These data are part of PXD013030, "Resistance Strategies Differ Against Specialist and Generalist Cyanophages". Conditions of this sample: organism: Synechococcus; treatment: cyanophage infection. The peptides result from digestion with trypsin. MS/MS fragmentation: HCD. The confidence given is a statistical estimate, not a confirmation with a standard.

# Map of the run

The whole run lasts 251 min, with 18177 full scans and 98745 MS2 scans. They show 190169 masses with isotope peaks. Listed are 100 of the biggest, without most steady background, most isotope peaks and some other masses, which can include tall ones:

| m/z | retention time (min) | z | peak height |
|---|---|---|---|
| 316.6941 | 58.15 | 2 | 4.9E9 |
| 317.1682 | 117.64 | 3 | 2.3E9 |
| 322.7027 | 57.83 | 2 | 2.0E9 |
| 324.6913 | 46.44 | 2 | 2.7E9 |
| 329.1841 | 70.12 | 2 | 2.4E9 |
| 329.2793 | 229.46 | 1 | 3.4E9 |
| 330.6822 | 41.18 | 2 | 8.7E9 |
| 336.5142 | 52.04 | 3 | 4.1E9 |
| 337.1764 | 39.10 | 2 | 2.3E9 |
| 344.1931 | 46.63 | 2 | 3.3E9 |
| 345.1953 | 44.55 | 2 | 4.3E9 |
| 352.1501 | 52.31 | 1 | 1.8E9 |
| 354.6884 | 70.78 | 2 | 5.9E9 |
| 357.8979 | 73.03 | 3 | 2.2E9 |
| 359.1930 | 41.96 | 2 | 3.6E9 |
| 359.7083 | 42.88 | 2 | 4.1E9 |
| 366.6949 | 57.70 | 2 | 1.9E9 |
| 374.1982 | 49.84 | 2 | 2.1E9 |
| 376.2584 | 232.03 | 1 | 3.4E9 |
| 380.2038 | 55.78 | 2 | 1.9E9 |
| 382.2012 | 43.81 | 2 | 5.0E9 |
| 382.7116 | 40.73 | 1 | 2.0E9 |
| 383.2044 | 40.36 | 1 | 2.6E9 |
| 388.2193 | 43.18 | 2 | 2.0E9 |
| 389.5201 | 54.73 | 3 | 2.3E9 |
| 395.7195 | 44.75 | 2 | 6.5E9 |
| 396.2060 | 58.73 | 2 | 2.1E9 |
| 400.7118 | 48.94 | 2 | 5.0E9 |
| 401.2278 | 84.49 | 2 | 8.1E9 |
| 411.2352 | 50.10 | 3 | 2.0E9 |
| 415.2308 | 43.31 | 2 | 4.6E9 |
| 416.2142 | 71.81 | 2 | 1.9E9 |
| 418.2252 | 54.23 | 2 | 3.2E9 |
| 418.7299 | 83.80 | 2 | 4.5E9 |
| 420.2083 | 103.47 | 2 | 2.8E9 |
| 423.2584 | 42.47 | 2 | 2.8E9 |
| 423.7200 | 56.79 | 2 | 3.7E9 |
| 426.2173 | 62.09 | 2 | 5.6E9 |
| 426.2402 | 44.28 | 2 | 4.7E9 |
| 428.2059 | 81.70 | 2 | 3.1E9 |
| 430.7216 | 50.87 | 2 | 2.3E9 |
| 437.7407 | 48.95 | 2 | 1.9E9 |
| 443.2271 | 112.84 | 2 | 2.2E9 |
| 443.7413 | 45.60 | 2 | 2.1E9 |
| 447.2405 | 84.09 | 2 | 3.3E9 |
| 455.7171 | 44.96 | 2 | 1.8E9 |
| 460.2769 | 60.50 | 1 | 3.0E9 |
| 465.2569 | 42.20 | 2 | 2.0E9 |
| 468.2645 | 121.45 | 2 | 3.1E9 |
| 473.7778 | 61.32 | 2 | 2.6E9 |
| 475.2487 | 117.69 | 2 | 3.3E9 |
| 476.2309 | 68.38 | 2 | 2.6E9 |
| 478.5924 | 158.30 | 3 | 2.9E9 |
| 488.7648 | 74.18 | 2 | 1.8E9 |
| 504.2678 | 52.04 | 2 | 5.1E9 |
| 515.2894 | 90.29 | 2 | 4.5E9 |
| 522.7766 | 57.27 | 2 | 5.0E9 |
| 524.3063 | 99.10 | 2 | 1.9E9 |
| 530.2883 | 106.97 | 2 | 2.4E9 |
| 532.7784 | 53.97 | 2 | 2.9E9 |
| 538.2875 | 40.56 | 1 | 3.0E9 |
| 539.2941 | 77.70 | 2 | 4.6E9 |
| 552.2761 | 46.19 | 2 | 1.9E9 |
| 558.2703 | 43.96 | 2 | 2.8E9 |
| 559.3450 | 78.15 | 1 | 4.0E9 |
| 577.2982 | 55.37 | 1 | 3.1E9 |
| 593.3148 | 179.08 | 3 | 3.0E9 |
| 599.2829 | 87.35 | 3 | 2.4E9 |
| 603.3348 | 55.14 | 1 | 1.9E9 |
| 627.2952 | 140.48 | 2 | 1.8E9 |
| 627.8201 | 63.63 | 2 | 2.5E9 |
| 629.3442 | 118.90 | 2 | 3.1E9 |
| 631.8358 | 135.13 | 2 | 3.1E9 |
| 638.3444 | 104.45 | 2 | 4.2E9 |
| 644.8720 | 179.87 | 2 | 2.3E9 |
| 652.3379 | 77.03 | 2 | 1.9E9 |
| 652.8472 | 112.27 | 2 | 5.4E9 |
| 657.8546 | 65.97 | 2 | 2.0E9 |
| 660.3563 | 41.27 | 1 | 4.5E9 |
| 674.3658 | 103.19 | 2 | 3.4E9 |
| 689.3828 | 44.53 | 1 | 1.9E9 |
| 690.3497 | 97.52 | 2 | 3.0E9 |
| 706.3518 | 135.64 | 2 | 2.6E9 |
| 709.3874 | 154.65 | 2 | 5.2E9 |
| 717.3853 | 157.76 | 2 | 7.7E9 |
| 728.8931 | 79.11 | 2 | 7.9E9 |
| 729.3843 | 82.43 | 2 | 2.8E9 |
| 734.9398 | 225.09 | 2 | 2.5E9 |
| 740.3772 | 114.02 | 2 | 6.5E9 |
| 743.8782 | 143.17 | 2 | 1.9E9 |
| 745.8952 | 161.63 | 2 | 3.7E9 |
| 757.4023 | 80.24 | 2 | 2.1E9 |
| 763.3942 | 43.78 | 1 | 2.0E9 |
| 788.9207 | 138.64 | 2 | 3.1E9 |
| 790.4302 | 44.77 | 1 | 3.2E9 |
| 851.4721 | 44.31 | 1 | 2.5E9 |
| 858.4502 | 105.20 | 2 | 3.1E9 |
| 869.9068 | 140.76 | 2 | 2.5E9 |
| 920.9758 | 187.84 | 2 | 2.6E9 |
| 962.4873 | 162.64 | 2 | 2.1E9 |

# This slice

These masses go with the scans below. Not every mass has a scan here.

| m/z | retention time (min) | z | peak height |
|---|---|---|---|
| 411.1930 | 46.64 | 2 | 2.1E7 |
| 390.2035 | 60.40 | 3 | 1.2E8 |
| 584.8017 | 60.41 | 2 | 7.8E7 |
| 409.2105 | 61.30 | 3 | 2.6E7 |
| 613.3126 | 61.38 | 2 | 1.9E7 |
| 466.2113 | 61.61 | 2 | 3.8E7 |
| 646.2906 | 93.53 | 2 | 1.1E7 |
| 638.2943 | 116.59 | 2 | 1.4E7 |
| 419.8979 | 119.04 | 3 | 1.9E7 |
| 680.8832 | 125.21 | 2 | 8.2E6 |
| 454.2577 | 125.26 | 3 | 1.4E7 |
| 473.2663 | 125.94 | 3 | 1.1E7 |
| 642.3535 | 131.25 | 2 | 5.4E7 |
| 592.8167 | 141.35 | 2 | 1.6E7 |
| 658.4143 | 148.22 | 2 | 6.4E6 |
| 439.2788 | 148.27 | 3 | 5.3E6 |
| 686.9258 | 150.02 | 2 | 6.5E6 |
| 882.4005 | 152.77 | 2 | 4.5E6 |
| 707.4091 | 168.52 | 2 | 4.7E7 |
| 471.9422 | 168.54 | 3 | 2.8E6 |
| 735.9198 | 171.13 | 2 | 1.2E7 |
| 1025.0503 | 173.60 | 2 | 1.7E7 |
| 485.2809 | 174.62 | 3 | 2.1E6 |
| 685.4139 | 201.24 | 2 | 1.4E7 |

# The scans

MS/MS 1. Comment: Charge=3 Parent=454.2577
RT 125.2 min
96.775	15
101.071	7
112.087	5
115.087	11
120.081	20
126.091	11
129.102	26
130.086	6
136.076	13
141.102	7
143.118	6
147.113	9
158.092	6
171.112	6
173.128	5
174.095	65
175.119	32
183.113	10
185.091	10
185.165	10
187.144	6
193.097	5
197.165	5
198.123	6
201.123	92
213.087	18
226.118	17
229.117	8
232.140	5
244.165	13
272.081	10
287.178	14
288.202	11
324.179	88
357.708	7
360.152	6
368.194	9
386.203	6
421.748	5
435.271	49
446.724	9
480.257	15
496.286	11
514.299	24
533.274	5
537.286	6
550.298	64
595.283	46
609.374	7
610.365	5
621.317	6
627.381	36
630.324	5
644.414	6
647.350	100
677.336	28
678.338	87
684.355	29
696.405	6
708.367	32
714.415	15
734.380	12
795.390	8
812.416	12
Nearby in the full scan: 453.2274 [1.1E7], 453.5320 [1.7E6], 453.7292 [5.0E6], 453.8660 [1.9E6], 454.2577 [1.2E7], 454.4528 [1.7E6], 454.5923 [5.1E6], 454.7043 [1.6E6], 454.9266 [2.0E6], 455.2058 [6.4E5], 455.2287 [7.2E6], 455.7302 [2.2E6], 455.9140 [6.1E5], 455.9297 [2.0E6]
Peak identities:
mz,ion
175.119,y1 +R
288.202,y2 +I
435.271,y3 +F
550.298,y4 +D
647.350,y5 +P
324.179,y5^2+
734.380,y6 +S
514.299,b5
627.381,b6 +L
714.415,b7 +S
357.708,b7^2+
537.286,b10^2+ +PDF
158.092,y1-NH3
533.274,y4-NH3
630.324,y5-NH3
496.286,b5-H2O
609.374,b6-H2O
696.405,b7-H2O
173.128,int SL-CO
183.113,int SL-H2O
185.091,int SP
201.123,int SL
213.087,int PD
360.152,int PDF
386.203,int LQGS
101.071,imm. Q
112.087,imm. R-NH3
120.081,imm. F
Interpretation: KLQGSLSPDFIR (confidence 99%)

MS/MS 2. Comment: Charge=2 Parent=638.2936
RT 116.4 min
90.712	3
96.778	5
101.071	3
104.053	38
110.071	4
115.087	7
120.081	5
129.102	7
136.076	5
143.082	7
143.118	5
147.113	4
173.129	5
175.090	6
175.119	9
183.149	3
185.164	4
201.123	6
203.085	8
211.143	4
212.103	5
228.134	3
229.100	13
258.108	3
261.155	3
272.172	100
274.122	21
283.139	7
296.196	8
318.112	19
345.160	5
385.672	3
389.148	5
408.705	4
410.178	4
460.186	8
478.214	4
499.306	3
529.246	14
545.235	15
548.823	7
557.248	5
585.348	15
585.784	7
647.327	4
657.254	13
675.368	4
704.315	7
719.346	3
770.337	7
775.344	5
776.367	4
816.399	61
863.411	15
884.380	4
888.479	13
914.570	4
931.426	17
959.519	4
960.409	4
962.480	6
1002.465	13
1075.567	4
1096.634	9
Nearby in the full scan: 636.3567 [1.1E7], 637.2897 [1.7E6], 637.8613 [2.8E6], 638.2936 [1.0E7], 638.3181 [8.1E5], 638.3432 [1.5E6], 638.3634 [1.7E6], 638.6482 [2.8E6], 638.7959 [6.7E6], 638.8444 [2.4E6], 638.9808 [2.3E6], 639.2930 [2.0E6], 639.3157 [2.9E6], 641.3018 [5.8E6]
Peak identities:
mz,ion
175.119,y1 +R
272.172,y2 +P
719.346,y6
816.399,y7 +P
408.705,y7^2+
931.426,y8 +D
1002.465,y9 +A
143.082,b2 +AA
274.122,b3 +M
345.160,b4 +A
460.186,b5 +D
115.087,a2
175.090,int AM-CO
203.085,int AM
283.139,int PAN
318.112,int MAD
389.148,int AMAD
545.235,int PANFD
104.053,imm. M
120.081,imm. F
Interpretation: AAMADPANFDPR (confidence 99%)

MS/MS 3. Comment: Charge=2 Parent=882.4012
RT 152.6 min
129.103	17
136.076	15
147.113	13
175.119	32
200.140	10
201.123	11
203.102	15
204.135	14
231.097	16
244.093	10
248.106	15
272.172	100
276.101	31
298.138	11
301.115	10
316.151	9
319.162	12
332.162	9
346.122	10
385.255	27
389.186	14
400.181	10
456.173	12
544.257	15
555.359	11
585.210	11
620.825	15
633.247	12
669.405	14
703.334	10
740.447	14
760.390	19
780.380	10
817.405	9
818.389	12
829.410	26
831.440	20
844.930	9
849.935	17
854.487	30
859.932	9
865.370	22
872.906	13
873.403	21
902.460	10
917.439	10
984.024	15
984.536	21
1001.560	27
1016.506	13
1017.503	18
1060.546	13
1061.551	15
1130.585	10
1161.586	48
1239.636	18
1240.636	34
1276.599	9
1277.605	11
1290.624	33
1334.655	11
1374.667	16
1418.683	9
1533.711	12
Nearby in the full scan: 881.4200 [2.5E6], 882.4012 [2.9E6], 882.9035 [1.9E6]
Peak identities:
mz,ion
175.119,y1 +R
272.172,y2 +P
385.255,y3 +I
555.359,y5 +GL
669.405,y6 +N
740.447,y7 +A
854.487,y8 +N
1001.560,y9 +F
1161.586,y10 +C(+57.02)
1290.624,y11 +E
1418.683,y13 +GA
1533.711,y14 +D
231.097,b2 +TE
346.122,b3 +D
984.536,y9-NH3
456.173,b5-H2O
585.210,b6-H2O
203.102,a2
873.403,p-H2O^2+
244.093,int DGA
Interpretation: TEDGAEC(+57.02)FNANGLIPR (confidence 99%)

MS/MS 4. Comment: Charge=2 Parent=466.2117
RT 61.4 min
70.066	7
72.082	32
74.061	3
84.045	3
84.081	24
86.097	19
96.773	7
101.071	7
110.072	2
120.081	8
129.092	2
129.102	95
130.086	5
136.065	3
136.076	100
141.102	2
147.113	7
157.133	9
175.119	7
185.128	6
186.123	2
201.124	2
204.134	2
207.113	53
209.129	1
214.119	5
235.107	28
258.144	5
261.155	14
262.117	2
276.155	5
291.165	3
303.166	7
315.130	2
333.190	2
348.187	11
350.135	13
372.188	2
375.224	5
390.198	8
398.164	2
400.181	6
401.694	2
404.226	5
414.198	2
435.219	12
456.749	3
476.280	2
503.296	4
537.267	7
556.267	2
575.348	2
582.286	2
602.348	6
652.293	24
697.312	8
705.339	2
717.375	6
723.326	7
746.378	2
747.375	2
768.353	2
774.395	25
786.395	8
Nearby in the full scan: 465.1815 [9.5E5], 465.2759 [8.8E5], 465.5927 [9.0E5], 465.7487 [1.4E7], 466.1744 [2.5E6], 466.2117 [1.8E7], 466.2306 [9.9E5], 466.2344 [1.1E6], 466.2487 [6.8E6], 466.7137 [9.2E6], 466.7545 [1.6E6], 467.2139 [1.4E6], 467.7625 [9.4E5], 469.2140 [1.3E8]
Peak identities:
mz,ion
261.155,y2 +KN
348.187,y3 +S
435.219,y4 +S
582.286,y5 +F
697.312,y6 +D
768.353,y7 +A
235.107,b2 +YA
350.135,b3 +D
400.181,b7^2+
207.113,a2
303.166,int SSK
84.081,imm. K-NH3
120.081,imm. F
136.076,imm. Y
Interpretation: YADFSSKN (confidence 99%)

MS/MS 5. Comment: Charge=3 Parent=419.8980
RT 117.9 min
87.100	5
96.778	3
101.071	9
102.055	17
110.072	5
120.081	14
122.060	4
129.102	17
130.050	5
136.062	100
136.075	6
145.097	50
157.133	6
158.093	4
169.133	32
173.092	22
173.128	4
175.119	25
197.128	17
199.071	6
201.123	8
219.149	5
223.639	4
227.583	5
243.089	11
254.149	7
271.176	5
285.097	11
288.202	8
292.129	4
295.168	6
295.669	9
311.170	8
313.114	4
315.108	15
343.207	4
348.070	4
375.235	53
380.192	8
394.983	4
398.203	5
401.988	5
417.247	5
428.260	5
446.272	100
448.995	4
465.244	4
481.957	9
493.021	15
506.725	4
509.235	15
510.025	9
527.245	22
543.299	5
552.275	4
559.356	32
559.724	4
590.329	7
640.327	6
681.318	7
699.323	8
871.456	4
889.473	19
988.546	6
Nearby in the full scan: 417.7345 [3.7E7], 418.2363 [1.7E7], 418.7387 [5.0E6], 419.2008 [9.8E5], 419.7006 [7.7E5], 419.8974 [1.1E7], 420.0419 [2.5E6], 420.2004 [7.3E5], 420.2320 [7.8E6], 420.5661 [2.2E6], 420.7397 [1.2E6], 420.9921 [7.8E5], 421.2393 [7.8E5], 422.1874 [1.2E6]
Peak identities:
mz,ion
175.119,y1 +R
288.202,y2 +L
375.235,y3 +S
446.272,y4 +A
223.639,y4^2+
559.356,y5 +L
889.473,y9
988.546,y10 +V
543.299,y11^2+ +P
173.092,b2 +TA
158.093,y1-NH3
271.176,y2-NH3
428.260,y4-H2O
871.456,y9-H2O
465.244,b6-H2O
552.275,b7-H2O
681.318,b8-H2O
145.097,a2
169.133,int PV-CO
173.128,int SL-CO
197.128,int PV
201.123,int SL
254.149,int PVG
311.170,int PVGG
398.203,int PVGGS
527.245,int PVGGSE
102.055,imm. E
Interpretation: TAPVGGSELASLR (confidence 99%)

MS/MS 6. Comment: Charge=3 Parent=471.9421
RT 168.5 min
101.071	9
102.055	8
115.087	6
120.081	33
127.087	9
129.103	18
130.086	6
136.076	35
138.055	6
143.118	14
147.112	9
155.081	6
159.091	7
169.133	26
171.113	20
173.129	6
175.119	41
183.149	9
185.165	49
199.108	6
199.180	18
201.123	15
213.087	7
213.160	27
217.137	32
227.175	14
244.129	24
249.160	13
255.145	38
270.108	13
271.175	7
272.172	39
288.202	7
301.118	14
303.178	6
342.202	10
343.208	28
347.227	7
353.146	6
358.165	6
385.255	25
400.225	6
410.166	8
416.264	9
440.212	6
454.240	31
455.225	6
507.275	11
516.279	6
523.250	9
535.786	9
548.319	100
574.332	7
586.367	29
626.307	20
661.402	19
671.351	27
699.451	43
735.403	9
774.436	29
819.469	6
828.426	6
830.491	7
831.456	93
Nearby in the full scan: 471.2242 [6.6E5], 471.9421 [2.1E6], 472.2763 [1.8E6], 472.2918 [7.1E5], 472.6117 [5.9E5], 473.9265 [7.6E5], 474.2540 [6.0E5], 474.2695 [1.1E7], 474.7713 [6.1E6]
Peak identities:
mz,ion
175.119,y1 +R
272.172,y2 +P
385.255,y3 +L
548.319,y4 +Y
661.402,y5 +I
819.469,y7 +GT
516.279,y9^2+ +PD
213.160,b2 +VI
255.145,y2-NH3
507.275,y9-H2O^2+
535.786,y10-H2O^2+
735.403,b8-H2O
185.165,a2
270.108,int GPD
136.076,imm. Y
Interpretation: VIIGPDGTIYLPR (confidence 99%)

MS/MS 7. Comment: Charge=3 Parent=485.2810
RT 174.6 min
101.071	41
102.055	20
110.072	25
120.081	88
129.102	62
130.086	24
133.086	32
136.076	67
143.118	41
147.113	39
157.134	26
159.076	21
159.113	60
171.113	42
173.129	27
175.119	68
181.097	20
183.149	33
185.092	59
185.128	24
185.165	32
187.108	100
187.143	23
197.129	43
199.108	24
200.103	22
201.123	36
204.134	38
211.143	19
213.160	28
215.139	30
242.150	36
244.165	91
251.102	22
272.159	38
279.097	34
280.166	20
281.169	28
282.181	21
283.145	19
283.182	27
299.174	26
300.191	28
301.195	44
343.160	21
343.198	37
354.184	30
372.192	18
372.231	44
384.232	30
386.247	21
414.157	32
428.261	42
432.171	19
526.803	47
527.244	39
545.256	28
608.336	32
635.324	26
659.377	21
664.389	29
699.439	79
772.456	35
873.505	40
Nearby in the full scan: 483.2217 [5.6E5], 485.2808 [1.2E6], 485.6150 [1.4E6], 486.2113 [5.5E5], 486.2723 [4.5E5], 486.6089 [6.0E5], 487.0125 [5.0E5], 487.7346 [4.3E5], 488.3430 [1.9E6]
Peak identities:
mz,ion
147.113,y1 +K
244.165,y2 +P
699.439,y6
432.171,b5
545.256,b6 +L
129.102,y1-H2O
130.086,y1-NH3
414.157,b5-H2O
527.244,b6-H2O
101.071,imm. Q
Interpretation: SGTADLPITLQIPK (confidence 90%)

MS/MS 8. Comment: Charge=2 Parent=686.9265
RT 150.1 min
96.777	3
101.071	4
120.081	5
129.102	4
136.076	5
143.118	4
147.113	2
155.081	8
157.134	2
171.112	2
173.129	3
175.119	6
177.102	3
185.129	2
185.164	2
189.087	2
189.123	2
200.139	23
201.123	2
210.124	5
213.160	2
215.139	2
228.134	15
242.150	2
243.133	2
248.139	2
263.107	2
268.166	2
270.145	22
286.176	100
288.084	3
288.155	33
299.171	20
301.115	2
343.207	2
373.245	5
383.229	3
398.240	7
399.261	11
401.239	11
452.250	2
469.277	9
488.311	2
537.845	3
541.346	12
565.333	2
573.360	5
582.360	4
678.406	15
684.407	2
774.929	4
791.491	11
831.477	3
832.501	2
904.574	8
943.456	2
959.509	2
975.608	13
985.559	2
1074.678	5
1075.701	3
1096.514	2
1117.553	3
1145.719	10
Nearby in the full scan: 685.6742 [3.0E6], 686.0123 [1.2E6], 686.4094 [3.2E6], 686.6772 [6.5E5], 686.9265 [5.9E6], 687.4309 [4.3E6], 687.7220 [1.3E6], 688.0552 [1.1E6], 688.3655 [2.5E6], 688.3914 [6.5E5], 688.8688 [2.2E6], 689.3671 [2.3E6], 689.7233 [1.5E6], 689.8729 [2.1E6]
Peak identities:
mz,ion
175.119,y1 +R
541.346,y5
678.406,y6 +H
791.491,y7 +L
904.574,y8 +I
975.608,y9 +A
488.311,y9^2+
1074.678,y10 +V
537.845,y10^2+
1145.719,y11 +A
573.360,y11^2+
228.134,b2 +(+57.02)-GI
299.171,b3 +A
398.240,b4 +V
469.277,b5 +A
582.360,b6 +I
832.501,b8 +LH
210.124,b2-H2O
200.139,a2
242.150,int AVA
268.166,int PGL
Interpretation: (+57.02)-GIAVAILHPGLVR (confidence 45%)

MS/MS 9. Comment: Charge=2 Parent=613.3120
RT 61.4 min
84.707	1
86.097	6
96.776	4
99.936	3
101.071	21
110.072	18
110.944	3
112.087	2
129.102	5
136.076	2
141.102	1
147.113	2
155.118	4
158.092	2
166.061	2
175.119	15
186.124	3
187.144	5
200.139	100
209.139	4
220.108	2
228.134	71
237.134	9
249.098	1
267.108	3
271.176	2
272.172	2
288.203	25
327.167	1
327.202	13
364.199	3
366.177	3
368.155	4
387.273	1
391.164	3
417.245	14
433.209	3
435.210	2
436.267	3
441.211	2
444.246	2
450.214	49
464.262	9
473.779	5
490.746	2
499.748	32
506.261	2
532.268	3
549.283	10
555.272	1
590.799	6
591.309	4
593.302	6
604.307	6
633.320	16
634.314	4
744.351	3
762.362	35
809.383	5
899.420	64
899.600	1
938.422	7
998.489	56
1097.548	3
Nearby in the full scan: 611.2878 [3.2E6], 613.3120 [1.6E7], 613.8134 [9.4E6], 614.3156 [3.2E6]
Peak identities:
mz,ion
175.119,y1 +R
288.203,y2 +L
417.245,y3 +E
532.268,y4 +D
633.320,y5 +T
762.362,y6 +E
899.420,y7 +H
450.214,y7^2+
998.489,y8 +V
499.748,y8^2+
1097.548,y9 +V
549.283,y9^2+
228.134,b2 +(+57.02)-AV
327.202,b3 +V
464.262,b4 +H
593.302,b5 +E
809.383,b7 +TD
938.422,b8 +E
158.092,y1-NH3
271.176,y2-NH3
744.351,y6-H2O
441.211,y7-H2O^2+
490.746,y8-H2O^2+
101.071,a1
200.139,a2
436.267,a4
604.307,p-H2O^2+
209.139,int VH-CO
237.134,int VH
249.098,int HE-H2O
267.108,int HE
366.177,int VHE
368.155,int HET
86.097,imm. L/I
110.072,imm. H
112.087,imm. R-NH3
Interpretation: (+57.02)-AVVHETDELR (confidence 90%)

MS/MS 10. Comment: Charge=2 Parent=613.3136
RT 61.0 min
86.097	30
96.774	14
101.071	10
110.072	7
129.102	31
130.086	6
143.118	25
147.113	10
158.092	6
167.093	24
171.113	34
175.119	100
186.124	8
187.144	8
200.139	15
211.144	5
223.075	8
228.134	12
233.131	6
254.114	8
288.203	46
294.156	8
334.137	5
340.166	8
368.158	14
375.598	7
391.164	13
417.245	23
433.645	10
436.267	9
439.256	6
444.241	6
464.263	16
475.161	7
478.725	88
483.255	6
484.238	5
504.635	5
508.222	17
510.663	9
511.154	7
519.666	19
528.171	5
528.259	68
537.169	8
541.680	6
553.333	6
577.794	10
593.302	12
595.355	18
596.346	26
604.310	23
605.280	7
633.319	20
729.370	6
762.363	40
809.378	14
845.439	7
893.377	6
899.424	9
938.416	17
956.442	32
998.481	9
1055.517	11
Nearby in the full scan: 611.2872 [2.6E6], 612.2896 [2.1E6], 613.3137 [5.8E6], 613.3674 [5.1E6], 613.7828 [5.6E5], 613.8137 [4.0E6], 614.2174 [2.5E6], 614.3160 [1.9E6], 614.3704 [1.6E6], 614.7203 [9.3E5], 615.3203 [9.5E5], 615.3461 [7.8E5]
Same precursor as scan 9 and at about the same time. A modification may sit on another residue here, which would move the fragments between the two sites. Recurring here: scan 9's b5, b7, b8, y1, y2, y3, y5 and y6.
Peak identities:
mz,ion
175.119,y1 +R
288.203,y2 +L
417.245,y3 +E
633.319,y5 +TD
762.363,y6 +E
956.442,y7 +H(+57.02)
478.725,y7^2+
1055.517,y8 +V
528.259,y8^2+
577.794,y9^2+ +V
171.113,b2 +AV
464.263,b4 +VH(+57.02)
593.302,b5 +E
809.378,b7 +TD
938.416,b8 +E
158.092,y1-NH3
143.118,a2
436.267,a4
604.310,p-H2O^2+
294.156,int VH(+57.02)
86.097,imm. L/I
110.072,imm. H
Interpretation: AVVH(+57.02)ETDELR (confidence 90%)

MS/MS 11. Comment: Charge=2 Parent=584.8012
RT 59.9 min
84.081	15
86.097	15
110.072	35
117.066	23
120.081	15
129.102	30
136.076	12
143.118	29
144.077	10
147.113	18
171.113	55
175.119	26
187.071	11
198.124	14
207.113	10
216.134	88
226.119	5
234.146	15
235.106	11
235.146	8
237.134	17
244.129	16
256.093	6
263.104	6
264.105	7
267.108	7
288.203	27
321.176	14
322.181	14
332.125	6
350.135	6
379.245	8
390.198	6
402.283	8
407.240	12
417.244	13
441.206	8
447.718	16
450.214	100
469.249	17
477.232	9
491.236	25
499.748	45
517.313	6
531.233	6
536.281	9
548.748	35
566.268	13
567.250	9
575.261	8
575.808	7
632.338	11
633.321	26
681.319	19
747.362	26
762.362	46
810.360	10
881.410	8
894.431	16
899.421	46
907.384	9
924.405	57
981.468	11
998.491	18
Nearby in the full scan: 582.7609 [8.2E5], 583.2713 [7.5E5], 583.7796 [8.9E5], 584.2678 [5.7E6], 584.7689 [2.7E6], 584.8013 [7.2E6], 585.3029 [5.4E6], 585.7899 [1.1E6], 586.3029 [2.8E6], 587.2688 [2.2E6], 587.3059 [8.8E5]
Compared with scan 9, this peptide measures about 57.02 Da lighter. The peaks in common include scan 9's y2, y3, y5, y6, y7, y7^2+, y8 and y8^2+. Moved by the same mass: scan 9's b2 to 171.113, b4 to 407.240, b5 to 536.281.
Peak identities:
mz,ion
175.119,y1 +R
288.203,y2 +L
417.244,y3 +E
633.321,y5 +TD
762.362,y6 +E
899.421,y7 +H
450.214,y7^2+
998.491,y8 +V
499.748,y8^2+
171.113,b2 +AV
407.240,b4 +VH
536.281,b5 +E
441.206,b8^2+ +TDE
981.468,y8-NH3
491.236,y8-NH3^2+
143.118,a2
379.245,a4
237.134,int VH
267.108,int HE
86.097,imm. L/I
110.072,imm. H
Interpretation: AVVHETDELR (confidence 99%)

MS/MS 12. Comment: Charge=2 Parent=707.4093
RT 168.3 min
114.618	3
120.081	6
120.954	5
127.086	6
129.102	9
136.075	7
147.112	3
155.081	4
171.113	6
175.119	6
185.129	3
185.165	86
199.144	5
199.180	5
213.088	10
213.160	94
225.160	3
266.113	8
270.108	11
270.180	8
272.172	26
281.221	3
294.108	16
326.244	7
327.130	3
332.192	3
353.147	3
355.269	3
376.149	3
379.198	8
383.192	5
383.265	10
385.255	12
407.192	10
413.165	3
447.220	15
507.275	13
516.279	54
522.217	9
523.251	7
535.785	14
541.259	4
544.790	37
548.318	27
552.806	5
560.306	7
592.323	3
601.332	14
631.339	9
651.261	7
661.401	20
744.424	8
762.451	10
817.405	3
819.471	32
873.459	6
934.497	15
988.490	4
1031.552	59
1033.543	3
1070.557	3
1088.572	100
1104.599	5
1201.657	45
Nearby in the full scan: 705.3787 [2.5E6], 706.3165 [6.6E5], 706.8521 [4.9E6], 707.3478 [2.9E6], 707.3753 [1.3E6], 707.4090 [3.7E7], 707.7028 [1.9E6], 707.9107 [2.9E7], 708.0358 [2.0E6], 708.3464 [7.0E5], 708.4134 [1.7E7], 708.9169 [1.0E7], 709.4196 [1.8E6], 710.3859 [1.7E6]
The same neutral mass as scan 6, in a different charge state and at about the same time. The peaks in common include that scan's b2, y1, y2, y3, y4, y5, y7 and y9^2+.
Peak identities:
mz,ion
175.119,y1 +R
272.172,y2 +P
385.255,y3 +L
548.318,y4 +Y
661.401,y5 +I
762.451,y6 +T
819.471,y7 +G
934.497,y8 +D
1031.552,y9 +P
516.279,y9^2+
1088.572,y10 +G
544.790,y10^2+
1201.657,y11 +I
601.332,y11^2+
213.160,b2 +VI
326.244,b3 +I
383.265,b4 +G
507.275,y9-H2O^2+
1070.557,y10-H2O
535.785,y10-H2O^2+
592.323,y11-H2O^2+
185.165,a2
355.269,a4
127.086,int GP-CO
155.081,int GP
171.113,int IG
213.088,int PD
270.108,int GPD
327.130,int GPDG
383.192,int IGPD
136.075,imm. Y
Interpretation: VIIGPDGTIYLPR (confidence 99%)

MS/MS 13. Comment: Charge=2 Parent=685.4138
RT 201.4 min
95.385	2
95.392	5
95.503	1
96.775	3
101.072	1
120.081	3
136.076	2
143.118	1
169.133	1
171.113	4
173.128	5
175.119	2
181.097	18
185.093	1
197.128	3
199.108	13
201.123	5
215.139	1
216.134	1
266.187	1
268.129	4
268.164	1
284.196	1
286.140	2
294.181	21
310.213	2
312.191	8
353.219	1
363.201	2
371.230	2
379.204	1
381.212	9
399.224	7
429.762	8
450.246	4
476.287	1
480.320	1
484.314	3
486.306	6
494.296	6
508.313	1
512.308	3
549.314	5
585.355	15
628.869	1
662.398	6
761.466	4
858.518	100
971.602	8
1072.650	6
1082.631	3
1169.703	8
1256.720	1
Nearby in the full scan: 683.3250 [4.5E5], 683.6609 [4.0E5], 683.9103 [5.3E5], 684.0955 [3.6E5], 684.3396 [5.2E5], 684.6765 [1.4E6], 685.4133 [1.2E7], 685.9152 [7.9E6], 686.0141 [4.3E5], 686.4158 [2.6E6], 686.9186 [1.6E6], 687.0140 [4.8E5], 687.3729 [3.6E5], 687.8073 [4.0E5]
Peak identities:
mz,ion
175.119,y1 +R
379.204,y3 +FG
450.246,y4 +A
549.314,y5 +V
662.398,y6 +I
761.466,y7 +V
858.518,y8 +P
429.762,y8^2+
971.602,y9 +L
486.306,y9^2+
1072.650,y10 +T
1169.703,y11 +P
585.355,y11^2+
628.869,y12^2+ +S
201.123,b2 +IS
399.224,b4 +PT
512.308,b5 +L
381.212,b4-H2O
494.296,b5-H2O
173.128,a2
371.230,a4
484.314,a5
143.118,int VA-CO
169.133,int PV-CO
171.113,int VA
181.097,int PT-H2O
185.093,int SP
197.128,int PV
199.108,int PT
215.139,int TL
268.129,int SPT-H2O
284.196,int IVA
286.140,int SPT
294.181,int PTL-H2O
310.213,int LPV
312.191,int PTL
480.320,int PVIVA
508.313,int PTLPV
120.081,imm. F
Interpretation: ISPTLPVIVAFGR (confidence 99%)

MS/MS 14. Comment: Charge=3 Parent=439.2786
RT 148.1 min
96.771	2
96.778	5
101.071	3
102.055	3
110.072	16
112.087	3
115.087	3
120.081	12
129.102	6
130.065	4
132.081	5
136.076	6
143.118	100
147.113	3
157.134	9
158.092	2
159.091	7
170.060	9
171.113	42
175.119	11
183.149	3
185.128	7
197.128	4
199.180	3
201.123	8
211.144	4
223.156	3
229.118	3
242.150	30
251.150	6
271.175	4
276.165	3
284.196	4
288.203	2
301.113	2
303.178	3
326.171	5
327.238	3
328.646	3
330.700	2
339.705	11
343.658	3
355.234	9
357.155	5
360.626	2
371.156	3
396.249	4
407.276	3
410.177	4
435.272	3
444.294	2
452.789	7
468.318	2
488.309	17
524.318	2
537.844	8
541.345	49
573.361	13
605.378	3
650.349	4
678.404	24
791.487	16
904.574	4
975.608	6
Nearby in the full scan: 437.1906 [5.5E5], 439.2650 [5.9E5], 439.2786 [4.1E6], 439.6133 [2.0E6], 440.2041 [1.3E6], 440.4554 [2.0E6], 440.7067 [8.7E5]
Peak identities:
mz,ion
175.119,y1 +R
444.294,y4 +GLV
541.345,y5 +P
271.175,y5^2+
678.404,y6 +H
339.705,y6^2+
791.487,y7 +L
396.249,y7^2+
904.574,y8 +I
452.789,y8^2+
975.608,y9 +A
488.309,y9^2+
537.844,y10^2+ +V
573.361,y11^2+ +A
171.113,b2 +GI
242.150,b3 +A
158.092,y1-NH3
524.318,y5-NH3
143.118,a2
157.134,int IA-CO
185.128,int IA
223.156,int LH-CO
251.150,int LH
284.196,int IAV
355.234,int IAVA
435.272,int AILH
110.072,imm. H
112.087,imm. R-NH3
Interpretation: GIAVAILHPGLVR (confidence 99%)

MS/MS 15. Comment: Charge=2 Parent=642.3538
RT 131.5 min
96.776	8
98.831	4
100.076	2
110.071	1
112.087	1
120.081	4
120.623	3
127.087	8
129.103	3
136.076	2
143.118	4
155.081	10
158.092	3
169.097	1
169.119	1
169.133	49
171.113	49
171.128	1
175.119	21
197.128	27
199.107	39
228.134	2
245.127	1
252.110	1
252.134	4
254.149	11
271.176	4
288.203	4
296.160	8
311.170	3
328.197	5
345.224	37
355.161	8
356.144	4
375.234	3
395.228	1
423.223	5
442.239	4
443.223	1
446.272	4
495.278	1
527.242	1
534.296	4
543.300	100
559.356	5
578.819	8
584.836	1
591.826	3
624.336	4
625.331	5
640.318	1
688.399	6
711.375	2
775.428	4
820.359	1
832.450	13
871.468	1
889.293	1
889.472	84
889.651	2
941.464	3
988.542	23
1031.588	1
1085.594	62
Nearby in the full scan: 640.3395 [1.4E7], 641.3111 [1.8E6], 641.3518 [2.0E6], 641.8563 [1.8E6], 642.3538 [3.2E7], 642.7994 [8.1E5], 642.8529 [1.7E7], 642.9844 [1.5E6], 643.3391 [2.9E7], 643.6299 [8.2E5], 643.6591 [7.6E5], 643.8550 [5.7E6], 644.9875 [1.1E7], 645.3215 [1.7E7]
Against scan 5, this peptide measures about 26.02 Da heavier. Recurring here: that scan's y1, y2, y3, y4, y5, y9, y10 and y11^2+. Moved by the same mass: that scan's b2 to 199.107.
Peak identities:
mz,ion
175.119,y1 +R
288.203,y2 +L
375.234,y3 +S
446.272,y4 +A
559.356,y5 +L
688.399,y6 +E
775.428,y7 +S
832.450,y8 +G
889.472,y9 +G
988.542,y10 +V
1085.594,y11 +P
543.300,y11^2+
578.819,y12^2+ +A
199.107,b2 +(+26.02)-TA
296.160,b3 +P
395.228,b4 +V
158.092,y1-NH3
271.176,y2-NH3
871.468,y9-H2O
534.296,y11-H2O^2+
100.076,a1
171.113,a2
169.097,int AP
169.133,int PV-CO
197.128,int PV
254.149,int PVG
311.170,int PVGG
527.242,int PVGGSE
112.087,imm. R-NH3
Interpretation: (+26.02)-TAPVGGSELASLR (confidence 80%)

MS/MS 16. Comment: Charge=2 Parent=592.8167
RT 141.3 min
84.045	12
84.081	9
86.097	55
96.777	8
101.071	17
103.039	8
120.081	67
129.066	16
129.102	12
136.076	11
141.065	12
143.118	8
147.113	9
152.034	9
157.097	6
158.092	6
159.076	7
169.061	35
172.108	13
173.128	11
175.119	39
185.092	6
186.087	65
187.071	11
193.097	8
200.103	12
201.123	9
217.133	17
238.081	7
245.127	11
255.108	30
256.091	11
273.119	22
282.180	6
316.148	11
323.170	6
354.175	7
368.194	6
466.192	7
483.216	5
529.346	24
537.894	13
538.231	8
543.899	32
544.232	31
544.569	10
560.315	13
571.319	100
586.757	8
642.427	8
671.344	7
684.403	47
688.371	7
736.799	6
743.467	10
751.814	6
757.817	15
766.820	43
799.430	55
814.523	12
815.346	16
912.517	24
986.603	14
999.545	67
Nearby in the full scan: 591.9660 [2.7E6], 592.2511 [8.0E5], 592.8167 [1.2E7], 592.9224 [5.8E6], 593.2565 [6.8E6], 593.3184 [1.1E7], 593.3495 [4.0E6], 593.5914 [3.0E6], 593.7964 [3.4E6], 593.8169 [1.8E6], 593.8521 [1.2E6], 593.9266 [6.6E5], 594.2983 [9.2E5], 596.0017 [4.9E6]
Peak identities:
mz,ion
175.119,y1 +R
571.319,y5
684.403,y6 +L
799.430,y7 +D
912.517,y8 +L
999.545,y9 +S
186.087,b2 +GQ
273.119,b3 +S
169.061,b2-NH3
255.108,b3-H2O
256.091,b3-NH3
368.194,b4-H2O
483.216,b5-H2O
158.092,a2
245.127,a3
173.128,int SL-CO
201.123,int SL
282.180,int LPA
316.148,int SLD
84.045,imm. Q-NH3
86.097,imm. L/I
101.071,imm. Q
Interpretation: GQSLDLPALDR (confidence 99%)

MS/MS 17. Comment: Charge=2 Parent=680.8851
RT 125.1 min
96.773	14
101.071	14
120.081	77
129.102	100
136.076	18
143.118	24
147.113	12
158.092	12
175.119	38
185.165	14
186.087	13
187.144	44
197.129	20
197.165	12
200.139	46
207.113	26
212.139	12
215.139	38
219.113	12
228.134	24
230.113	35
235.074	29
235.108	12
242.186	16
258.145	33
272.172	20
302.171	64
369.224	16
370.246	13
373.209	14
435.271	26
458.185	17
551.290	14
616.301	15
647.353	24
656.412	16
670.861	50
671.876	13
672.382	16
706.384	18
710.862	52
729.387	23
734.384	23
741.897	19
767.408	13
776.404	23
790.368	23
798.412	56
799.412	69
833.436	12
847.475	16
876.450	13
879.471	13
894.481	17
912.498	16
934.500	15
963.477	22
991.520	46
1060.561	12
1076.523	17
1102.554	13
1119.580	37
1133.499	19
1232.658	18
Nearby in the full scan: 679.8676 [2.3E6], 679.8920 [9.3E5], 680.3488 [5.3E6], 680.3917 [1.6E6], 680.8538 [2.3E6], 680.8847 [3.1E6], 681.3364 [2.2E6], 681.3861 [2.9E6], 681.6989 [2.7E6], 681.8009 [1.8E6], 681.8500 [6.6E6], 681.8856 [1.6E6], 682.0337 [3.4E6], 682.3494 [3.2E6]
The same neutral mass as scan 1, in a different charge state and at about the same time. Shared peaks include that scan's y1, y3, y5 and y6.
Peak identities:
mz,ion
175.119,y1 +R
435.271,y3 +FI
647.353,y5 +PD
734.384,y6 +S
847.475,y7 +L
934.500,y8 +S
991.520,y9 +G
1119.580,y10 +Q
1232.658,y11 +L
242.186,b2 +KL
370.246,b3 +Q
158.092,y1-NH3
1102.554,y10-NH3
551.290,y10-H2O^2+
671.876,p-H2O^2+
258.145,int GSL
101.071,imm. Q
120.081,imm. F
672.382,p-H2O^2+ iso1
Interpretation: KLQGSLSPDFIR (confidence 99%)

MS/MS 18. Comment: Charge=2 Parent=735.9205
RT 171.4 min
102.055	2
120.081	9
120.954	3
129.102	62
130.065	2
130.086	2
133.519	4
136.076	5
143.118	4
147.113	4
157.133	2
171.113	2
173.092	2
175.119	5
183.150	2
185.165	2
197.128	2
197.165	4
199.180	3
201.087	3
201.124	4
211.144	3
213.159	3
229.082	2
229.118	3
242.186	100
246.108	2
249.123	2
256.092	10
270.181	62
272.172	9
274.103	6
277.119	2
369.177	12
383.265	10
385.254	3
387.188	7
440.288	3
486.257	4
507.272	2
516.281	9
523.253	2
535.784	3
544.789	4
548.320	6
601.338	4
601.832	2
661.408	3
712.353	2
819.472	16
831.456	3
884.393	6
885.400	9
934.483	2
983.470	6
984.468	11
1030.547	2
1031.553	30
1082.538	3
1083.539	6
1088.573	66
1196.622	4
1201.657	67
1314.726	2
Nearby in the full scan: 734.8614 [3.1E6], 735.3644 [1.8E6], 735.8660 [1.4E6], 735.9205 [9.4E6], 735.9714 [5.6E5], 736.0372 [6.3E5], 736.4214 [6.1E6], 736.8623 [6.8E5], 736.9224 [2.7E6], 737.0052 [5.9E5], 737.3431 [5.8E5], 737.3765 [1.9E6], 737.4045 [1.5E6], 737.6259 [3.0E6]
Compared with scan 6, this peptide measures about 57.02 Da heavier. Shared peaks include scan 6's y1, y2, y3, y4, y5, y7 and y9^2+. Shifted by that mass: scan 6's b2 to 270.181.
Peak identities:
mz,ion
175.119,y1 +R
272.172,y2 +P
385.254,y3 +L
548.320,y4 +Y
661.408,y5 +I
819.472,y7 +GT
1031.553,y9 +PD
516.281,y9^2+
1088.573,y10 +G
544.789,y10^2+
1201.657,y11 +I
601.338,y11^2+
1314.726,y12 +I
270.181,b2 +(+57.02)-VI
383.265,b3 +I
440.288,b4 +G
507.272,y9-H2O^2+
535.784,y10-H2O^2+
129.102,a1
242.186,a2
143.118,int IG-CO
171.113,int IG
183.150,int LP-CO
211.144,int LP
256.092,int DGT-H2O
274.103,int DGT
387.188,int DGTI
136.076,imm. Y
Interpretation: (+57.02)-VIIGPDGTIYLPR (confidence 70%)

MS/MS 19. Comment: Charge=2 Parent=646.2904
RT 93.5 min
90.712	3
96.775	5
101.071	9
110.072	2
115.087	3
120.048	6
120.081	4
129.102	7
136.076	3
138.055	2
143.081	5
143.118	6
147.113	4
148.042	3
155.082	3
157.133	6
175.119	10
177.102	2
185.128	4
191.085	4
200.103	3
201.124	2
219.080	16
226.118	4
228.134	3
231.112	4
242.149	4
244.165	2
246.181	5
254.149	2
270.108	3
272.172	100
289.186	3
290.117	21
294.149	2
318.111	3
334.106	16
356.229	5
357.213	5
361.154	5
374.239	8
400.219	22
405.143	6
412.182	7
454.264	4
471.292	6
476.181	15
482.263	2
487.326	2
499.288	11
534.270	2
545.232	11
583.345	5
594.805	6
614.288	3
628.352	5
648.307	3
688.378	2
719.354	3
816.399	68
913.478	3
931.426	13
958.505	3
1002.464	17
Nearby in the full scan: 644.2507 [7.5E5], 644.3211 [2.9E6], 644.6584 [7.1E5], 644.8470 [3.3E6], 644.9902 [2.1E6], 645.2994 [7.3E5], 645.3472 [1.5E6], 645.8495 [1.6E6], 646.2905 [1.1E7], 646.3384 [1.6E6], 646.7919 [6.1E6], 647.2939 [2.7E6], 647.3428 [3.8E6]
Compared with scan 2, the neutral mass is about 15.99 Da heavier. Shared peaks include scan 2's b2, y1, y2, y6, y7, y8 and y9. Moved by the same mass: scan 2's b3 to 290.117, b4 to 361.154, b5 to 476.181.
Peak identities:
mz,ion
175.119,y1 +R
272.172,y2 +P
534.270,y4 +FD
648.307,y5 +N
719.354,y6 +A
816.399,y7 +P
931.426,y8 +D
1002.464,y9 +A
143.081,b2 +AA
290.117,b3 +M(+15.99)
361.154,b4 +A
476.181,b5 +D
226.118,b3-CH4SO
412.182,b5-CH4SO
115.087,a2
614.288,p-CH4SO^2+
191.085,int AM(+15.99)-CO
219.080,int AM(+15.99)
334.106,int M(+15.99)AD
405.143,int AM(+15.99)AD
545.232,int PANFD
120.081,imm. F
Interpretation: AAM(+15.99)ADPANFDPR (confidence 99%)

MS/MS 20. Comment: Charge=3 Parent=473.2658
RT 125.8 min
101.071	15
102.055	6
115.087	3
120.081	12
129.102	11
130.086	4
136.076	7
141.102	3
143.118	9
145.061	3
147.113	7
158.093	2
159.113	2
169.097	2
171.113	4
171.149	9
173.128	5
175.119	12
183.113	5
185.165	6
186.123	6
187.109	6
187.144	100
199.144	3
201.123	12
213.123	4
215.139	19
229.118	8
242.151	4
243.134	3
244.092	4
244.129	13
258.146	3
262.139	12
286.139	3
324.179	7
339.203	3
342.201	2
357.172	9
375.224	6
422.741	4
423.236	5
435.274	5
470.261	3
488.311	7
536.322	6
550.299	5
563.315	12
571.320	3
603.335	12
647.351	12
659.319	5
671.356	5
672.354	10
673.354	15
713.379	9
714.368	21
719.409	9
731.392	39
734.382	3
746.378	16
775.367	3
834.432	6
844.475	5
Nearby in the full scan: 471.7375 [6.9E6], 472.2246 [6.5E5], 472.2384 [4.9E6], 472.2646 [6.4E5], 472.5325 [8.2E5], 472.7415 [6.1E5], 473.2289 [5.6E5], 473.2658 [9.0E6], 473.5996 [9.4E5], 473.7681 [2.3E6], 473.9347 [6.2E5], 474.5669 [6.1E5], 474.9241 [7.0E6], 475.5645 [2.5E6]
Peak identities:
mz,ion
175.119,y1 +R
435.274,y3 +FI
550.299,y4 +D
647.351,y5 +P
324.179,y5^2+
734.382,y6 +S
186.123,b1 +(+57.02)-K
571.320,b5
158.093,y1-NH3
141.102,b2-H2O^2+
101.071,imm. Q
120.081,imm. F
Interpretation: (+57.02)-KLQGSLSPDFIR (confidence 30%); alternatively K(+57.02)LQGSLSPDFIR (confidence 10%)

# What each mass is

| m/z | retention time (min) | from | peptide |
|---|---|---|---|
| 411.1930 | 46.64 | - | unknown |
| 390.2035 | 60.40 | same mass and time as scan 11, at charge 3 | AVVHETDELR |
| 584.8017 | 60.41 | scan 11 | AVVHETDELR |
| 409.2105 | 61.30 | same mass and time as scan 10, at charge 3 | AVVH(+57.02)ETDELR |
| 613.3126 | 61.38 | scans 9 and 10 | AVVH(+57.02)ETDELR |
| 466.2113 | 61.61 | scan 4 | YADFSSKN |
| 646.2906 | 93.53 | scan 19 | AAM(+15.99)ADPANFDPR |
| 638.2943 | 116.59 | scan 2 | AAMADPANFDPR |
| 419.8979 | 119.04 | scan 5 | TAPVGGSELASLR |
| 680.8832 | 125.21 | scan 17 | KLQGSLSPDFIR |
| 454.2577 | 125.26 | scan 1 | KLQGSLSPDFIR |
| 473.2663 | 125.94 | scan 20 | (+57.02)-KLQGSLSPDFIR (only a guess) |
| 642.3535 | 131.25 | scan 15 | (+26.02)-TAPVGGSELASLR (uncertain) |
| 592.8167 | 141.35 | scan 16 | GQSLDLPALDR |
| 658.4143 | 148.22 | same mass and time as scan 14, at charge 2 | GIAVAILHPGLVR |
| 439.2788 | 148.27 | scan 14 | GIAVAILHPGLVR |
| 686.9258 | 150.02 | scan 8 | (+57.02)-GIAVAILHPGLVR (only a guess) |
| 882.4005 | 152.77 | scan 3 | TEDGAEC(+57.02)FNANGLIPR |
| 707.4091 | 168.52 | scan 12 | VIIGPDGTIYLPR |
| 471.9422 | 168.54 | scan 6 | VIIGPDGTIYLPR |
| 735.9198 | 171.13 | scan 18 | (+57.02)-VIIGPDGTIYLPR (uncertain) |
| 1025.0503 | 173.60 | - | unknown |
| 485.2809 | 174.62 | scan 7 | SGTADLPITLQIPK |
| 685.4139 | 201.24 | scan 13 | ISPTLPVIVAFGR |